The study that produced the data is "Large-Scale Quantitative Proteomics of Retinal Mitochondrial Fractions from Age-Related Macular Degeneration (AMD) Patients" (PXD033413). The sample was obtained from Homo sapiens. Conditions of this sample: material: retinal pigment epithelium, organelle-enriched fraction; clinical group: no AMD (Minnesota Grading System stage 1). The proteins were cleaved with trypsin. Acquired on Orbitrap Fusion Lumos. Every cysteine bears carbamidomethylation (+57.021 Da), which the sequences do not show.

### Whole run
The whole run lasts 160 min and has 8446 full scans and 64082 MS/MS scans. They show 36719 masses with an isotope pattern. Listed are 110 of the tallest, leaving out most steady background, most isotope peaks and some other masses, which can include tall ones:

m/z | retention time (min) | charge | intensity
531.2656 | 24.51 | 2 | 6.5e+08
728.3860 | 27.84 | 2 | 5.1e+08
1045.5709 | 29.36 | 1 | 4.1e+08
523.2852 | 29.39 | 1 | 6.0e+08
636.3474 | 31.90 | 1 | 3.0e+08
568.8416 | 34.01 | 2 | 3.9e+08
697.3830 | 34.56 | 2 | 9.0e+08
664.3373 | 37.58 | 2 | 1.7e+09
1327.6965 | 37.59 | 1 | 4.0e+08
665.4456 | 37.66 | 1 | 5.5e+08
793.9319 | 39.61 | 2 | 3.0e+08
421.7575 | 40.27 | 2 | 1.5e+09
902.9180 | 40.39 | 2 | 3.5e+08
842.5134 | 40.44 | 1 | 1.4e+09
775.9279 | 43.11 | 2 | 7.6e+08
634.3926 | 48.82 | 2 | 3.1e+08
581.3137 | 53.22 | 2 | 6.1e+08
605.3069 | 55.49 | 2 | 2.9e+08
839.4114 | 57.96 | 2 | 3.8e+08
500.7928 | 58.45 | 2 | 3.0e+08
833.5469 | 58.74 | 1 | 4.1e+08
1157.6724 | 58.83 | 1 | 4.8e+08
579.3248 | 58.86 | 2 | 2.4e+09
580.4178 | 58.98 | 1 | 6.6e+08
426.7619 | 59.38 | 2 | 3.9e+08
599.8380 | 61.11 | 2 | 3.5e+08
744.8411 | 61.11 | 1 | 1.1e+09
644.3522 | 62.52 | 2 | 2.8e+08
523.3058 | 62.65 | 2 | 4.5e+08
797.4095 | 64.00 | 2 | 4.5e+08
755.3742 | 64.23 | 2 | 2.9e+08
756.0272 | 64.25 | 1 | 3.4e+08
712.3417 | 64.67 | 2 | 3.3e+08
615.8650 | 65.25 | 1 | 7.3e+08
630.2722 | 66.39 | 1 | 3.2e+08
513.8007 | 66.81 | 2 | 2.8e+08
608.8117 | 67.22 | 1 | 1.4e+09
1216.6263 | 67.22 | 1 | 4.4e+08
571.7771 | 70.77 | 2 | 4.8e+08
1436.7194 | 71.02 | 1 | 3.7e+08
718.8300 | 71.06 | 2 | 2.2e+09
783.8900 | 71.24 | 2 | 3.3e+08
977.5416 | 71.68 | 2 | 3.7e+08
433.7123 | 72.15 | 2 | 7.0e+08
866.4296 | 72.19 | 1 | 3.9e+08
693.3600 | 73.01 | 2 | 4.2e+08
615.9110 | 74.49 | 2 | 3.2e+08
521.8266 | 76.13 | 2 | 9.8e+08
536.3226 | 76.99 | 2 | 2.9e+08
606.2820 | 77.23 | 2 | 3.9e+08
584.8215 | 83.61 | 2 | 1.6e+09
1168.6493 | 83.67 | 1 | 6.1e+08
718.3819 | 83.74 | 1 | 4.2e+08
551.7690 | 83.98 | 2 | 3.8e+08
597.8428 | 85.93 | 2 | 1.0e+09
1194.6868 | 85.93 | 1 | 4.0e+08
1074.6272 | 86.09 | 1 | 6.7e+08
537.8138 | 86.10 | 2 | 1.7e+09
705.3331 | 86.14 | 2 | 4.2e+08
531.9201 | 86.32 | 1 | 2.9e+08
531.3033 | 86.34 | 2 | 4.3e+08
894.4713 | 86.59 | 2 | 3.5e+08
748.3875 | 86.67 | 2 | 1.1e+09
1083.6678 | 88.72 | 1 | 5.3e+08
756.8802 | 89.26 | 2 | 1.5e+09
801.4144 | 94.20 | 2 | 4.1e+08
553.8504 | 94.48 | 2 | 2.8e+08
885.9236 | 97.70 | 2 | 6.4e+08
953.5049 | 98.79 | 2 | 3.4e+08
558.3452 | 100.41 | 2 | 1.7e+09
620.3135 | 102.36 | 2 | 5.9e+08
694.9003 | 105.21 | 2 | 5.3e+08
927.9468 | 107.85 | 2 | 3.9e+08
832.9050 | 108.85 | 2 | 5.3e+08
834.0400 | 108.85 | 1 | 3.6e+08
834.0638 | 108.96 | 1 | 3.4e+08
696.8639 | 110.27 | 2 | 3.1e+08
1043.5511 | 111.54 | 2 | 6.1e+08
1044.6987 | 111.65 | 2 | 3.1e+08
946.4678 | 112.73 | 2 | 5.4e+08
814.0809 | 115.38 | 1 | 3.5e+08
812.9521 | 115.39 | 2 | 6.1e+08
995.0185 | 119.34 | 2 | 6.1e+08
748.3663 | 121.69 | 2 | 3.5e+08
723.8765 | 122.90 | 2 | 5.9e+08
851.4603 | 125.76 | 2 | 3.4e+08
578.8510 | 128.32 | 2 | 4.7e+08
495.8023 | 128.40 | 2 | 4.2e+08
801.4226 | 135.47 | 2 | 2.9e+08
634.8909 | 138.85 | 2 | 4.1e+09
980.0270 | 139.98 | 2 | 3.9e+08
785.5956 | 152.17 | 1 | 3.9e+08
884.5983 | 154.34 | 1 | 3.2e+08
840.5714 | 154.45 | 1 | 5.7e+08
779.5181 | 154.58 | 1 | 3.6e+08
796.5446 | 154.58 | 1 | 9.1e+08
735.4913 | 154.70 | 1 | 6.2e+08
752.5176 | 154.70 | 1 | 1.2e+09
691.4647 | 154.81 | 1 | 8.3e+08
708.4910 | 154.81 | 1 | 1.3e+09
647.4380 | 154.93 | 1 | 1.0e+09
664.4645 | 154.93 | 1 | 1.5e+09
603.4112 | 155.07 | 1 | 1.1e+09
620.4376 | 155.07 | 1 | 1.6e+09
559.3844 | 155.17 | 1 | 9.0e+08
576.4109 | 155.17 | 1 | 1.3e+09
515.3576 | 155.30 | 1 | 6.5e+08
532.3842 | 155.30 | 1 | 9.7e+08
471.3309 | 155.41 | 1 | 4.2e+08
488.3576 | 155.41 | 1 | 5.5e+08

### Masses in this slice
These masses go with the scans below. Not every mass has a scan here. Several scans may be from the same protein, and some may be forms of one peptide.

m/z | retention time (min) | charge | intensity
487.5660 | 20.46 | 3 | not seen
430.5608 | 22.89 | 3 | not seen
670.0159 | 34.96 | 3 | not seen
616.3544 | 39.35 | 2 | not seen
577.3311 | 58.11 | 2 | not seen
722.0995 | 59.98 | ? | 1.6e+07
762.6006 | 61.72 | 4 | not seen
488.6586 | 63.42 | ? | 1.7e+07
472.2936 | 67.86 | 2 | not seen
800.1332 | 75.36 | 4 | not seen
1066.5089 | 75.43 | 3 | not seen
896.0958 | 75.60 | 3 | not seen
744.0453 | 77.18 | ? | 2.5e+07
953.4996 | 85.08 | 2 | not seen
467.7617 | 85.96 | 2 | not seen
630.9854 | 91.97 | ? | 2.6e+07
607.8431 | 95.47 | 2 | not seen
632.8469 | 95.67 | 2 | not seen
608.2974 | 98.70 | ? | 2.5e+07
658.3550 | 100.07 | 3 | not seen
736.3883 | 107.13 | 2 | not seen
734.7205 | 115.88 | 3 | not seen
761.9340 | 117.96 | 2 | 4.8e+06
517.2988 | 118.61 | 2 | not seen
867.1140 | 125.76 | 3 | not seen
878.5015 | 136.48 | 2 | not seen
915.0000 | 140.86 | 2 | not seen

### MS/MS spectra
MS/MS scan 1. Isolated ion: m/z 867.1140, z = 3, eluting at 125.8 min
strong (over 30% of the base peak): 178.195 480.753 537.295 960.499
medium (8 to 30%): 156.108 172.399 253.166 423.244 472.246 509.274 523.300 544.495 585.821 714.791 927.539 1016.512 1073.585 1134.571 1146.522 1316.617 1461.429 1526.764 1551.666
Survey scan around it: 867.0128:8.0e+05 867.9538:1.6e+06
Proposed peptide: IRPGGVHQDLPLGLMDDIYQFSK (90%)
Protein: NADH dehydrogenase [ubiquinone] iron-sulfur protein 2, mitochondrial (NDUFS2, O75306)
Peak annotations:
- 253.166: b2-NH3
- 423.244: b8++
- 472.246: b9-NH3++
- 480.753: b9++
- 509.274: y4
- 537.295: b10++
- 585.821: b11++
- 960.499: b9
- 1073.585: b10
- 1146.522: y9
- 1316.617: y11
- 1526.764: y13

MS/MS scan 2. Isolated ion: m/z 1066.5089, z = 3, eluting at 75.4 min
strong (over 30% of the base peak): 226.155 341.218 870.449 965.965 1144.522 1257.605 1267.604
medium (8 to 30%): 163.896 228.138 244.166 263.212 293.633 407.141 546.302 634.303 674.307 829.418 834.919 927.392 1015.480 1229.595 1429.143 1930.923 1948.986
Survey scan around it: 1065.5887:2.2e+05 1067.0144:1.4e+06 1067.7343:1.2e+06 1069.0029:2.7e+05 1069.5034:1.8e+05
Proposed peptide: FRLEAPDADELPKGEFDPGQDTYQHPPK (90%)
Protein: Aconitate hydratase, mitochondrial (ACO2, Q99798)
Peak annotations:
- 226.155: y2-H2O
- 244.166: y2
- 341.218: y3
- 546.302: b4
- 634.303: y11++
- 829.418: b7
- 834.919: b15++
- 870.449: y7
- 965.965: b17++
- 1015.480: b9
- 1144.522: b10
- 1257.605: b11
- 1267.604: y11
- 1429.143: b25++
- 1930.923: b17

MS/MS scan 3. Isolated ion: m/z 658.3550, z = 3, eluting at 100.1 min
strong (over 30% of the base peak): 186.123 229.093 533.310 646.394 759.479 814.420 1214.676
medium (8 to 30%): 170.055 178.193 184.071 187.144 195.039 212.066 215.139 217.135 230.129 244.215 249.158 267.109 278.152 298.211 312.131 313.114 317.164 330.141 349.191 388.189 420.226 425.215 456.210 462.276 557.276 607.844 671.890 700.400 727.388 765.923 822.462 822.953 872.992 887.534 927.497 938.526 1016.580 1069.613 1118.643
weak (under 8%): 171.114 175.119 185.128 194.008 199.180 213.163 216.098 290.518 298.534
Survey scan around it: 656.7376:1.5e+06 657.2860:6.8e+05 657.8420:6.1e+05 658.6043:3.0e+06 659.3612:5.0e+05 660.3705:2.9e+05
Proposed peptide: NNTLMGKPTEGALIALAMK (99%)
Protein: Calcium-transporting ATPase type 2C member 1 (ATP2C1, P98194)
Peak annotations:
- 185.128: int AL
- 186.123: int GK
- 187.144: int TL-CO
- 212.066: b2-NH3
- 215.139: int TL
- 216.098: int NT
- 229.093: b2
- 278.152: y2
- 298.211: int ALI
- 312.131: b3-H2O
- 313.114: b3-NH3
- 317.164: int MGK
- 330.141: b3
- 349.191: y3
- 425.215: b4-H2O
- 456.210: int PTEGA
- 462.276: y4
- 533.310: y5
- 607.844: y12++
- 646.394: y6
- 671.890: y13++
- 700.400: y14++
- 759.479: y7
- 765.923: y15++
- 822.462: y16++
- 872.992: y17++
- 887.534: y9
- 1016.580: y10
- 1214.676: y12

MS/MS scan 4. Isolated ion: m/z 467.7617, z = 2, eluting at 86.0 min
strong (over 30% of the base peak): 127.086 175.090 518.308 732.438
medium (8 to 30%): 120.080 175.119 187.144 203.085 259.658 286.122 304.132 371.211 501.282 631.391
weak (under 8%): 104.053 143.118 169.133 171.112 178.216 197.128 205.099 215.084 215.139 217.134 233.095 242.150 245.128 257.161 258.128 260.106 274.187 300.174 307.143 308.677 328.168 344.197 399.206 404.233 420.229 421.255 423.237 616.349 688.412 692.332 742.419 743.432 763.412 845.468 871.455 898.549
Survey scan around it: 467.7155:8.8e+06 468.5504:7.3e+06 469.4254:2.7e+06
Proposed peptide: AMTIPFVR (99%)
Protein: Trifunctional enzyme subunit alpha, mitochondrial (HADHA, P40939)
Peak annotations:
- 104.053: M immonium
- 120.080: F immonium
- 175.090: a2
- 175.119: y1
- 187.144: int TI-CO
- 197.128: int TI-H2O
- 203.085: b2
- 205.099: int MT-CO
- 215.084: int MT-H2O
- 215.139: int TI
- 217.134: int PF-CO
- 233.095: int MT
- 245.128: int PF
- 257.161: y2-NH3
- 259.658: y4++
- 274.187: y2
- 286.122: b3-H2O
- 304.132: b3
- 344.197: int PFV
- 399.206: b4-H2O
- 404.233: y3-NH3
- 421.255: y3
- 423.237: y7-H2O++
- 501.282: y4-NH3
- 518.308: y4
- 631.391: y5
- 732.438: y6
- 845.468: y7-H2O

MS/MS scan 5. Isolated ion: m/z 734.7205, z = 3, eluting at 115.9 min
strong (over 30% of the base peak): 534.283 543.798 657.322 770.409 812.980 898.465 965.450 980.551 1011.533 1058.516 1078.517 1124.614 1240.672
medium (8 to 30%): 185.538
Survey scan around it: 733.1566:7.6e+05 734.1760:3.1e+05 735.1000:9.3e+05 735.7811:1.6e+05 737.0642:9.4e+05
Proposed peptide: GHLDNISNNLLIGAIN[Ammonia-loss]IENGK (20%); alternatively GHLDNISNNLLIGAINIEN[Ammonia-loss]GK (20%)
The site of the modification is ambiguous.
Protein: Aconitate hydratase, mitochondrial (ACO2, Q99798), if the peptide is right
Peak annotations under the best match:
- 657.322: y6
- 770.409: y7
- 898.465: y9
- 965.450: b9
- 1011.533: y10
- 1078.517: b10
- 1124.614: y11

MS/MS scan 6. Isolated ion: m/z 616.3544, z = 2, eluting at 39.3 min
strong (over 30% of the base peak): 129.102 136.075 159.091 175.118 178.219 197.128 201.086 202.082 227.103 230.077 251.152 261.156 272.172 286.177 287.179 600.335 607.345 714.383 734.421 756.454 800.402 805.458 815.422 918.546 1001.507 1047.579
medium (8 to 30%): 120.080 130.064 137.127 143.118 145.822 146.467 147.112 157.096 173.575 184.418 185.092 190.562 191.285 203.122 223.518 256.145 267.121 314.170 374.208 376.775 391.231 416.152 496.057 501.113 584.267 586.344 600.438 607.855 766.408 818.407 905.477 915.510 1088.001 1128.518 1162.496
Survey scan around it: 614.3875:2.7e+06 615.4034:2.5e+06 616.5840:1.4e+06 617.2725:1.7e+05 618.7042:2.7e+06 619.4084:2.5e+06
Proposed peptide: EALLASQKPFK (99%)
Protein: Protein FAM161A (FAM161A, Q3B820)
Peak annotations:
- 120.080: F immonium
- 129.102: y1-H2O
- 147.112: y1
- 201.086: b2
- 286.177: a3
- 314.170: b3
- 374.208: y3-NH3
- 391.231: y3
- 607.345: parent-H2O++
- 734.421: y6
- 805.458: y7
- 918.546: y8

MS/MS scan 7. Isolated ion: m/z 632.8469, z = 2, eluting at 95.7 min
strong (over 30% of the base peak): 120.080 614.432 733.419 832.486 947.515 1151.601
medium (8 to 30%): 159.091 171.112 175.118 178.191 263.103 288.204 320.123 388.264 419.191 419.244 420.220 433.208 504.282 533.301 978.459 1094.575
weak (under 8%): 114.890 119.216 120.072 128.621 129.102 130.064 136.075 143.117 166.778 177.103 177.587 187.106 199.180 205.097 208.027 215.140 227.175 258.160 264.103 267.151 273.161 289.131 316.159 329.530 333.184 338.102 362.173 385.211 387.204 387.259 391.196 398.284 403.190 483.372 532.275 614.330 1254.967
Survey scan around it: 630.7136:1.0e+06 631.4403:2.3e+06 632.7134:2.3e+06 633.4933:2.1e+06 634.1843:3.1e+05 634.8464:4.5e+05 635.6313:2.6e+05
Proposed peptide: IGFDVVTLSGTR (99%)
Protein: Cancer-related nucleoside-triphosphatase (NTPCR, Q9BSD7)
Peak annotations:
- 120.080: F immonium
- 143.117: a2
- 171.112: b2
- 175.118: y1
- 177.103: int GF-CO
- 205.097: int GF
- 215.140: int TL
- 263.103: int FD
- 316.159: y3-NH3
- 320.123: int GFD
- 333.184: y3
- 362.173: int FDV
- 403.190: y4-NH3
- 419.191: int GFDV
- 420.220: y4
- 433.208: b4
- 504.282: a5
- 532.275: b5
- 533.301: y5
- 733.419: y7
- 832.486: y8
- 947.515: y9
- 1094.575: y10
- 1151.601: y11

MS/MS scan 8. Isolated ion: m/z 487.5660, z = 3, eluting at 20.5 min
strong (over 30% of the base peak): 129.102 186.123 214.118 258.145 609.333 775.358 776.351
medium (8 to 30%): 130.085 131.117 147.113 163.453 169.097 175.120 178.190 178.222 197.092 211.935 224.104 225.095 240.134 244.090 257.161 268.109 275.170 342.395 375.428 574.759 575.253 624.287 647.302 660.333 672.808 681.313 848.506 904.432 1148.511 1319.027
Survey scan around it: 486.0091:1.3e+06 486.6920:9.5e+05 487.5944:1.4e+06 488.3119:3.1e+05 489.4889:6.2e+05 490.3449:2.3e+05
Proposed peptide: VNVDEKEEQDQK (99%)
Protein: Neurobeachin-like protein 1 (NBEAL1, Q6ZS30)
Peak annotations:
- 129.102: y1-H2O
- 130.085: y1-NH3
- 147.113: y1
- 186.123: a2
- 197.092: b2-NH3
- 214.118: b2
- 257.161: y2-H2O
- 258.145: y2-NH3
- 275.170: y2
- 574.759: y9++
- 624.287: y10++
- 647.302: y5
- 672.808: y11-NH3++
- 681.313: y11++
- 776.351: y6
- 904.432: y7
- 1148.511: y9

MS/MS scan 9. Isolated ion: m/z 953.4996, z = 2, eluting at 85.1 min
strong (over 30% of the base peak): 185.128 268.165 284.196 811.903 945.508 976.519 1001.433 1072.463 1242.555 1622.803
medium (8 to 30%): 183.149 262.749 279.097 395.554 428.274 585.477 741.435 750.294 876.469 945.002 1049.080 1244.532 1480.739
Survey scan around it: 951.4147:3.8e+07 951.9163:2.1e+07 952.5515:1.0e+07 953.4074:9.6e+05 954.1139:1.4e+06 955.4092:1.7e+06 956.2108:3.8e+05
Proposed peptide: ALVPLGIGIATGEQCHNR (90%)
Protein: Mitochondrial enolase superfamily member 1 (ENOSF1, Q7L5Y1)
Peak annotations:
- 185.128: b2
- 268.165: int PLG
- 284.196: b3
- 811.903: y15++
- 1072.463: y9
- 1242.555: y11
- 1622.803: y15

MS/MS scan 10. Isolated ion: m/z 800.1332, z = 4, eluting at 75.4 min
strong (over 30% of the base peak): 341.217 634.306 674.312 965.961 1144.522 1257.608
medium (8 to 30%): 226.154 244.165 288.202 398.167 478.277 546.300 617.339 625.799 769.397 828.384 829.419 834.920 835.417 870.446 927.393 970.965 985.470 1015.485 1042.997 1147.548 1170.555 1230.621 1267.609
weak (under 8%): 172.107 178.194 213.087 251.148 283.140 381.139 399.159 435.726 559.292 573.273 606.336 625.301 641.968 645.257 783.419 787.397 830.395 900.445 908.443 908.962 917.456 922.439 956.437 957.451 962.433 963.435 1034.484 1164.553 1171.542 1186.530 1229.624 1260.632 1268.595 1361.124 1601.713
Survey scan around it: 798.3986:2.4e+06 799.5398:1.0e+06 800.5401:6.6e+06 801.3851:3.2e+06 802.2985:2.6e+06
The same neutral mass as scan 2, in a different charge state and at about the same time. Recurring here: that scan's b11, b15++, b17++, y2, y3, y7, y11 and y11++.
Proposed peptide: FRLEAPDADELPKGEFDPGQDTYQHPPK (99%)
Protein: Aconitate hydratase, mitochondrial (ACO2, Q99798)
Peak annotations:
- 213.087: int PD
- 226.154: y2-H2O
- 244.165: y2
- 283.140: int PGQ
- 341.217: y3
- 398.167: int DPGQ
- 435.726: y7++
- 478.277: y4
- 546.300: b4
- 606.336: y5
- 617.339: b5
- 625.301: y11-H2O++
- 625.799: y11-NH3++
- 634.306: y11++
- 674.312: int PKGEFD
- 769.397: y6
- 829.419: b7
- 834.920: b15++
- 835.417: b15++ iso1
- 870.446: y7
- 900.445: b8
- 908.443: b16++
- 922.439: y16++
- 957.451: b17-NH3++
- 962.433: y17-NH3++
- 965.961: b17++
- 970.965: y17++
- 985.470: y8
- 1015.485: b9
- 1034.484: b19-NH3++
- 1042.997: b19++
- 1144.522: b10
- 1164.553: b21++
- 1170.555: y10
- 1257.608: b11
- 1267.609: y11

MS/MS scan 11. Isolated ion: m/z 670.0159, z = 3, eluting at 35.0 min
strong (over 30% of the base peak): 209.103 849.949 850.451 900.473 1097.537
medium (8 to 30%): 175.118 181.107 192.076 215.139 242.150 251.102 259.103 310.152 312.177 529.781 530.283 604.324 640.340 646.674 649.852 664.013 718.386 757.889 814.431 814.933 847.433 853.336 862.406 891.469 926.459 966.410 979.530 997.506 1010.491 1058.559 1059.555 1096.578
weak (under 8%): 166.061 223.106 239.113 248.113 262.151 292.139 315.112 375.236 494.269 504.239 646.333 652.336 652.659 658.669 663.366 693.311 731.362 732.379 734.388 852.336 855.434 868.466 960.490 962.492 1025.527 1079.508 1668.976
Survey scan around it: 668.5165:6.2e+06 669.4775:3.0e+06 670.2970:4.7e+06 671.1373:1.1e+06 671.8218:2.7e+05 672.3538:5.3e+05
Proposed peptide: AHTALSEYRPILSQEHR (99%)
Protein: G-protein coupled receptor 157 (GPR157, Q5UAW9)
Peak annotations:
- 175.118: y1
- 181.107: a2
- 209.103: b2
- 239.113: int HT
- 292.139: b3-H2O
- 310.152: b3
- 312.177: y2
- 494.269: b5
- 646.333: y16+++
- 649.852: y10++
- 664.013: parent-H2O+++
- 757.889: y12++
- 814.431: y13++
- 814.933: y13++ iso1
- 849.949: y14++
- 850.451: y14++ iso1
- 891.469: y15-H2O++
- 900.473: y15++
- 960.490: y16-NH3++
- 979.530: y8
Likely co-fragmented peptide: LQVEEVHQLSR, 2+, precursor 669.36. Ions: b2 242.150, y2 262.151, y3 375.236, y7 868.466, y8 997.506, y9 1096.578

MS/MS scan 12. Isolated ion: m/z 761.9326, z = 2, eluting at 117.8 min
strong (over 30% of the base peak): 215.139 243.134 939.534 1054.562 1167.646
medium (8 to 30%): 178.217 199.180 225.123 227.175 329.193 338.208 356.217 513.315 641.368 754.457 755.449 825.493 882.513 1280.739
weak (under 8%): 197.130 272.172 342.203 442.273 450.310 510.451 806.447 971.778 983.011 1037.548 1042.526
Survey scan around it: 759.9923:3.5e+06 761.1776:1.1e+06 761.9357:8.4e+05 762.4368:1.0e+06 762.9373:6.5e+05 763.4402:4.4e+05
Proposed peptide: ELLLDGGALQALGPR (99%)
Protein: Chondroadherin-like protein (CHADL, Q6NUI6)
Peak annotations:
- 199.180: int LL-CO
- 215.139: a2
- 225.123: b2-H2O
- 227.175: int LL
- 243.134: b2
- 272.172: y2
- 329.193: y3
- 338.208: b3-H2O
- 342.203: int LLD
- 356.217: b3
- 442.273: y4
- 513.315: y5
- 641.368: y6
- 754.457: y7
- 825.493: y8
- 882.513: y9
- 939.534: y10
- 1054.562: y11
- 1167.646: y12
- 1280.739: y13

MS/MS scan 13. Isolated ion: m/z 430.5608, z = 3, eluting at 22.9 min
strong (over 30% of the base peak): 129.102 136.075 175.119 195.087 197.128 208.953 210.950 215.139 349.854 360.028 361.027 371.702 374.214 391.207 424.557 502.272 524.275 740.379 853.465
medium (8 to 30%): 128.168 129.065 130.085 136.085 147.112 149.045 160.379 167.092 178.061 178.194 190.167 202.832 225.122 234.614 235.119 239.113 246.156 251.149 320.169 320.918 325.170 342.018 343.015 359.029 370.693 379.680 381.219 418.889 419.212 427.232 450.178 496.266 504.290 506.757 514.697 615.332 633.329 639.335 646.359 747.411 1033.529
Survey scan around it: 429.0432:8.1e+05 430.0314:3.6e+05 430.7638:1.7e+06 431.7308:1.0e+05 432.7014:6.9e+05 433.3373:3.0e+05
Proposed peptide: ELGHLTHQQAR (99%)
Protein: Endoplasmic reticulum transmembrane helix translocase (ATP13A1, Q9HD20)
Peak annotations:
- 175.119: y1
- 215.139: a2
- 225.122: b2-H2O
- 246.156: y2
- 320.169: y5++
- 349.854: y9+++
- 370.693: y6++
- 374.214: y3
- 424.557: parent-H2O+++
- 427.232: y7++
- 502.272: y4
- 524.275: y9++
- 633.329: b6-H2O
- 639.335: y5
- 740.379: y6
- 853.465: y7

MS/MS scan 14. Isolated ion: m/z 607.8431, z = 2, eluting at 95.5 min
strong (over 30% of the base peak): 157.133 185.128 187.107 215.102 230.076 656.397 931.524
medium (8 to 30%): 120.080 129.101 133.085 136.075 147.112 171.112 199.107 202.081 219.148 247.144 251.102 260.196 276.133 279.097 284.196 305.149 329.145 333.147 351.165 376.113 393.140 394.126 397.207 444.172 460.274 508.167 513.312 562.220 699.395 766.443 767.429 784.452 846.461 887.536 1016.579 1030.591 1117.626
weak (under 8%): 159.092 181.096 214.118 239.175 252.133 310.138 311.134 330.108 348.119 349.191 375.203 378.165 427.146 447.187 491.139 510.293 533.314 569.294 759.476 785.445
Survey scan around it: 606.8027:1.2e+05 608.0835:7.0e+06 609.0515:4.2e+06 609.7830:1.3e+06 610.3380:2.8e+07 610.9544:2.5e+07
Against scan 3, this peptide measures about 758.37 Da lighter. Shared peaks include that scan's y3, y5, y7, y9 and y10.
Proposed peptide: PTEGALIALAMK (90%)
Protein: Calcium-transporting ATPase type 2C member 1 (ATP2C1, P98194)
Peak annotations:
- 129.101: y1-H2O
- 147.112: y1
- 171.112: a2
- 181.096: b2-H2O
- 199.107: b2
- 310.138: b3-H2O
- 349.191: y3
- 533.314: y5
- 569.294: b6
- 759.476: y7
- 887.536: y9
- 1016.579: y10
- 1117.626: y11

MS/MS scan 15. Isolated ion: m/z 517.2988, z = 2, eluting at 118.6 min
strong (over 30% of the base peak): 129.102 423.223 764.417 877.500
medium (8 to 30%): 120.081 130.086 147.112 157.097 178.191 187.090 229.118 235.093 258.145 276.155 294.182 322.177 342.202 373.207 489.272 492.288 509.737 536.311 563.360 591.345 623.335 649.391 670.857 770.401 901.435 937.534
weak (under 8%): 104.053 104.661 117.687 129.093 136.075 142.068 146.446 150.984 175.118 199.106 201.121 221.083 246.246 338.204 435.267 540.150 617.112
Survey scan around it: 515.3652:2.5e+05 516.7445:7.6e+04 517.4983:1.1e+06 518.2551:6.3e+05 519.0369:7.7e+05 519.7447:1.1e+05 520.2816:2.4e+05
Proposed peptide: GVIDLIFEK (99%)
Protein: Eukaryotic translation initiation factor 4 gamma 1 (EIF4G1, Q04637)
Peak annotations:
- 120.081: F immonium
- 129.102: a2
- 130.086: y1-NH3
- 147.112: y1
- 157.097: b2
- 201.121: int ID-CO
- 229.118: int ID
- 258.145: y2-H2O
- 276.155: y2
- 342.202: int IDL
- 423.223: y3
- 489.272: int DLIF
- 536.311: y4
- 649.391: y5
- 764.417: y6
- 877.500: y7

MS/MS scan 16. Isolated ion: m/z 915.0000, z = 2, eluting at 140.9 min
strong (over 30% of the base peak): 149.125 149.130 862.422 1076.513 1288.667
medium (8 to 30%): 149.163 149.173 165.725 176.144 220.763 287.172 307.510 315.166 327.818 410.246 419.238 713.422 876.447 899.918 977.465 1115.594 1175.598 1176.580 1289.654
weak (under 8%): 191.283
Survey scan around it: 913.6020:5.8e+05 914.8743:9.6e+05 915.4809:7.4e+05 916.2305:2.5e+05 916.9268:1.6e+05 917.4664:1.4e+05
Proposed peptide: SAGVLLLVVDPCSVPFR (90%)
Protein: Cell surface hyaluronidase CEMIP2 (CEMIP2, Q9UHN6)
Peak annotations:
- 287.172: a4
- 315.166: b4
- 410.246: b5-H2O
- 419.238: y3
- 862.422: y7
- 1076.513: y9
- 1175.598: y10
- 1288.667: y11

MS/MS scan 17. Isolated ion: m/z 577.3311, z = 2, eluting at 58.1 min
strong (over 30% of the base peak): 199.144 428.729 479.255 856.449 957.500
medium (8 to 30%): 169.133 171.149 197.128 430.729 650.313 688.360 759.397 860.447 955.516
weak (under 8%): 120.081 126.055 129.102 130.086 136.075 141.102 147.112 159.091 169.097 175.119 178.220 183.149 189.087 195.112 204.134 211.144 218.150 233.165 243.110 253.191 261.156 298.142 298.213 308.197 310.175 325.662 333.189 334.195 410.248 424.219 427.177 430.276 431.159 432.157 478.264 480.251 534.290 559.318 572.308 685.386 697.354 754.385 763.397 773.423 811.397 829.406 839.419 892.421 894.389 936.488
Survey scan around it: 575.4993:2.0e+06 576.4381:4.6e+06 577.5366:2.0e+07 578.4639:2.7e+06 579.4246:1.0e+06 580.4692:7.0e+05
Proposed peptide: VVVPAEEALAR (99%)
Protein: Retinol-binding protein 3 (RBP3, P10745)
Peak annotations:
- 141.102: int PA-CO
- 169.097: int PA
- 169.133: int VP-CO
- 171.149: a2
- 175.119: y1
- 197.128: int VP
- 199.144: b2
- 298.142: int PAE
- 298.213: b3
- 428.729: y8++
- 430.276: y4
- 478.264: y9++
- 559.318: y5
- 688.360: y6
- 759.397: y7
- 839.419: y8-NH3
- 856.449: y8
- 955.516: y9

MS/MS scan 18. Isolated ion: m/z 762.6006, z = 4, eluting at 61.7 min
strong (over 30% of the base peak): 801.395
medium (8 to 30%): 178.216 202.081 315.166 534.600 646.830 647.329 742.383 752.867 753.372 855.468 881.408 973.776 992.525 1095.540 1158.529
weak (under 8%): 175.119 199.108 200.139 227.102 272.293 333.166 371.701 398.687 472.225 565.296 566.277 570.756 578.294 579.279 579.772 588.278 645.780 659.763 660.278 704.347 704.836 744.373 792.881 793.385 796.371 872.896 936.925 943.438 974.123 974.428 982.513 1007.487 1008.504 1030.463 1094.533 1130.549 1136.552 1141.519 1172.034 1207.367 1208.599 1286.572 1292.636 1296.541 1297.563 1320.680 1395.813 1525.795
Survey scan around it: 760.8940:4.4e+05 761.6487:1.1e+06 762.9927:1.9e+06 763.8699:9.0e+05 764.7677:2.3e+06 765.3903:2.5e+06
Proposed peptide: GAPETLHSMFSQCPPDYHHIHTEISR (99%)
Protein: Endoplasmic reticulum transmembrane helix translocase (ATP13A1, Q9HD20)
Peak annotations:
- 175.119: y1
- 199.108: int PE-CO
- 227.102: int PE
- 371.701: y6++
- 534.600: y13+++
- 565.296: y9++
- 570.756: b11-H2O++
- 578.294: int PETLH
- 579.772: b11++
- 646.830: y10++
- 647.329: y10++ iso1
- 704.347: y11++
- 742.383: y6
- 752.867: y12++
- 753.372: y12++ iso1
- 792.881: y13-NH3++
- 793.385: b8
- 801.395: y13++
- 855.468: y7
- 872.896: y14-NH3++
- 881.408: y14++
- 936.925: y15-NH3++
- 973.776: y24+++
- 992.525: y8
- 1158.529: b11
- 1286.572: b12
- 1292.636: y10

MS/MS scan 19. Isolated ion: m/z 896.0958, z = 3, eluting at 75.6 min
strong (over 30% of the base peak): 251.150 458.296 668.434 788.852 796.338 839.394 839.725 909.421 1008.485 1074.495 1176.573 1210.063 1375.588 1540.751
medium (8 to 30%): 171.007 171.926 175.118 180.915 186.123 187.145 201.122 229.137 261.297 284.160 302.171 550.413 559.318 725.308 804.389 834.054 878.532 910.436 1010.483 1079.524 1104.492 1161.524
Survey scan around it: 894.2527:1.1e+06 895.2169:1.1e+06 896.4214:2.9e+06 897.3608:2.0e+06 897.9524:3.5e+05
Proposed peptide: IGPPSSPSATDKEENPAVLAENCFR (90%)
Protein: Protein EFR3 homolog A (EFR3A, Q14156)
Peak annotations:
- 175.118: y1
- 725.308: y5
- 796.338: y6
- 804.389: b16++
- 839.394: y23+++
- 839.725: y23+++ iso1
- 909.421: y7
- 1008.485: y8
- 1010.483: b11
- 1074.495: y19++
- 1079.524: y9
- 1161.524: y21++
- 1176.573: y10
- 1210.063: y22++

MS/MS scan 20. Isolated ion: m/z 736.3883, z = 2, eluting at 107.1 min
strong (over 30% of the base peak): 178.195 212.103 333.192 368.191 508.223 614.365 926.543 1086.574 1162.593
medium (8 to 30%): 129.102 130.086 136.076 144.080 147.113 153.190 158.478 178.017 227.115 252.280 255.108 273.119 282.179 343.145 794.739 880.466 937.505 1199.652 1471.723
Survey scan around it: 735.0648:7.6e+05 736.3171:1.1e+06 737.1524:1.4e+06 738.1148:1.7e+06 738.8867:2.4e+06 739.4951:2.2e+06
Proposed peptide: GGGTLCAQLPALWK (90%)
Protein: Deoxyribonuclease-2-alpha (DNASE2, O00115)
Peak annotations:
- 129.102: y1-H2O
- 130.086: y1-NH3
- 147.113: y1
- 255.108: b4-H2O
- 273.119: b4
- 282.179: int LPA
- 333.192: y2
- 368.191: b5-H2O
- 614.365: y5
- 926.543: y8
- 1086.574: y9
- 1199.652: y10

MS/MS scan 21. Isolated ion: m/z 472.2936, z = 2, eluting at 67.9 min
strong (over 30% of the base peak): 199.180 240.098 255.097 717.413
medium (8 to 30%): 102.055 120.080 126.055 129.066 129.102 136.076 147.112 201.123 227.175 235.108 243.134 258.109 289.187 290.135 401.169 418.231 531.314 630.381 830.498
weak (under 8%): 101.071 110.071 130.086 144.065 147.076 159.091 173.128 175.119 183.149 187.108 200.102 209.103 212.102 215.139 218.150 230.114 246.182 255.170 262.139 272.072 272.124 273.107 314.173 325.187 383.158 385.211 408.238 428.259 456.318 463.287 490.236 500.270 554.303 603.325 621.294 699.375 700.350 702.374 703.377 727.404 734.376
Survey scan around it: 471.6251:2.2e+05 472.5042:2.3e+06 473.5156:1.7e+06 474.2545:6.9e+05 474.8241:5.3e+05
Proposed peptide: LLSVLEAAK (99%)
Protein: Peroxiredoxin-like 2A (PRXL2A, Q9BRX8)
Peak annotations:
- 102.055: E immonium
- 129.102: y1-H2O
- 130.086: y1-NH3
- 147.112: y1
- 187.108: int SV
- 199.180: a2
- 201.123: y2-NH3
- 215.139: int LE-CO
- 218.150: y2
- 227.175: b2
- 243.134: int LE
- 272.124: int EAA
- 289.187: y3
- 314.173: int LEA
- 385.211: int LEAA
- 418.231: y4
- 463.287: parent-H2O++
- 531.314: y5
- 630.381: y6
- 717.413: y7
- 830.498: y8

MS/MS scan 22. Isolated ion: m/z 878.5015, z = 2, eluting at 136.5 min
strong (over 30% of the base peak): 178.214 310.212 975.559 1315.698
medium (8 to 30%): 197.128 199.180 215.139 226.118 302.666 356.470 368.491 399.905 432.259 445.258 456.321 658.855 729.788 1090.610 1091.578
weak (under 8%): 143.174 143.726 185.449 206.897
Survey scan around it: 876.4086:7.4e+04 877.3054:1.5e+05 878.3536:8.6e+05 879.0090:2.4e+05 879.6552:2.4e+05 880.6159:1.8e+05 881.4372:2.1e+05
Proposed peptide: ITIIPQDPVLFSGSLR (90%)
Protein: Multidrug resistance-associated protein 1 (ABCC1, P33527)
Peak annotations:
- 197.128: b2-H2O
- 215.139: b2
- 226.118: int PQ
- 310.212: b3-H2O
- 432.259: y4
- 975.559: y9
- 1090.610: y10
- 1315.698: y12

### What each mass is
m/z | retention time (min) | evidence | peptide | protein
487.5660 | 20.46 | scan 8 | VNVDEKEEQDQK | NBEAL1
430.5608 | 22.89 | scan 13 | ELGHLTHQQAR | ATP13A1
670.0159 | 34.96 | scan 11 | AHTALSEYRPILSQEHR | GPR157
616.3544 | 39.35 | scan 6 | EALLASQKPFK | FAM161A
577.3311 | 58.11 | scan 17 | VVVPAEEALAR | RBP3
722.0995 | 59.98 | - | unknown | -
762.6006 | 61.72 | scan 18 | GAPETLHSMFSQCPPDYHHIHTEISR | ATP13A1
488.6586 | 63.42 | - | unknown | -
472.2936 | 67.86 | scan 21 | LLSVLEAAK | PRXL2A
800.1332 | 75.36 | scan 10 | FRLEAPDADELPKGEFDPGQDTYQHPPK | ACO2
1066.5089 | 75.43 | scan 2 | FRLEAPDADELPKGEFDPGQDTYQHPPK | ACO2
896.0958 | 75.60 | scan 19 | IGPPSSPSATDKEENPAVLAENCFR | EFR3A
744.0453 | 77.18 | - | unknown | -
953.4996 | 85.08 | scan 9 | ALVPLGIGIATGEQCHNR | ENOSF1
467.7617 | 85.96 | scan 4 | AMTIPFVR | HADHA
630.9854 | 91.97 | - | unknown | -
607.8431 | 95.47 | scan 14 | PTEGALIALAMK | ATP2C1
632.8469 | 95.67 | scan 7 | IGFDVVTLSGTR | NTPCR
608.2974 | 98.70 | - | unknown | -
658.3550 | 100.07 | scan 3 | NNTLMGKPTEGALIALAMK | ATP2C1
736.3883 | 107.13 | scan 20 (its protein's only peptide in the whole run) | GGGTLCAQLPALWK | DNASE2 (rests on one peptide)
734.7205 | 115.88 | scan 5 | GHLDNISNNLLIGAIN[Ammonia-loss]IENGK (only a guess) | ACO2, if the peptide is right
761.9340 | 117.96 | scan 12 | ELLLDGGALQALGPR | CHADL
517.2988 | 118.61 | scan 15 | GVIDLIFEK | EIF4G1
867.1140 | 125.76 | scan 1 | IRPGGVHQDLPLGLMDDIYQFSK | NDUFS2
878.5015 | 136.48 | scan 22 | ITIIPQDPVLFSGSLR | ABCC1
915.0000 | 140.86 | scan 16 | SAGVLLLVVDPCSVPFR | CEMIP2

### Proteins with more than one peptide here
- Scans 3 and 14: 2 peptides of Calcium-transporting ATPase type 2C member 1 (ATP2C1, P98194). These scans cover residues 418-436 of its 919 residues.
- Scans 13 and 18: 2 peptides of Endoplasmic reticulum transmembrane helix translocase (ATP13A1, Q9HD20). These scans cover residues 655-680 and 692-702 of its 1204 residues.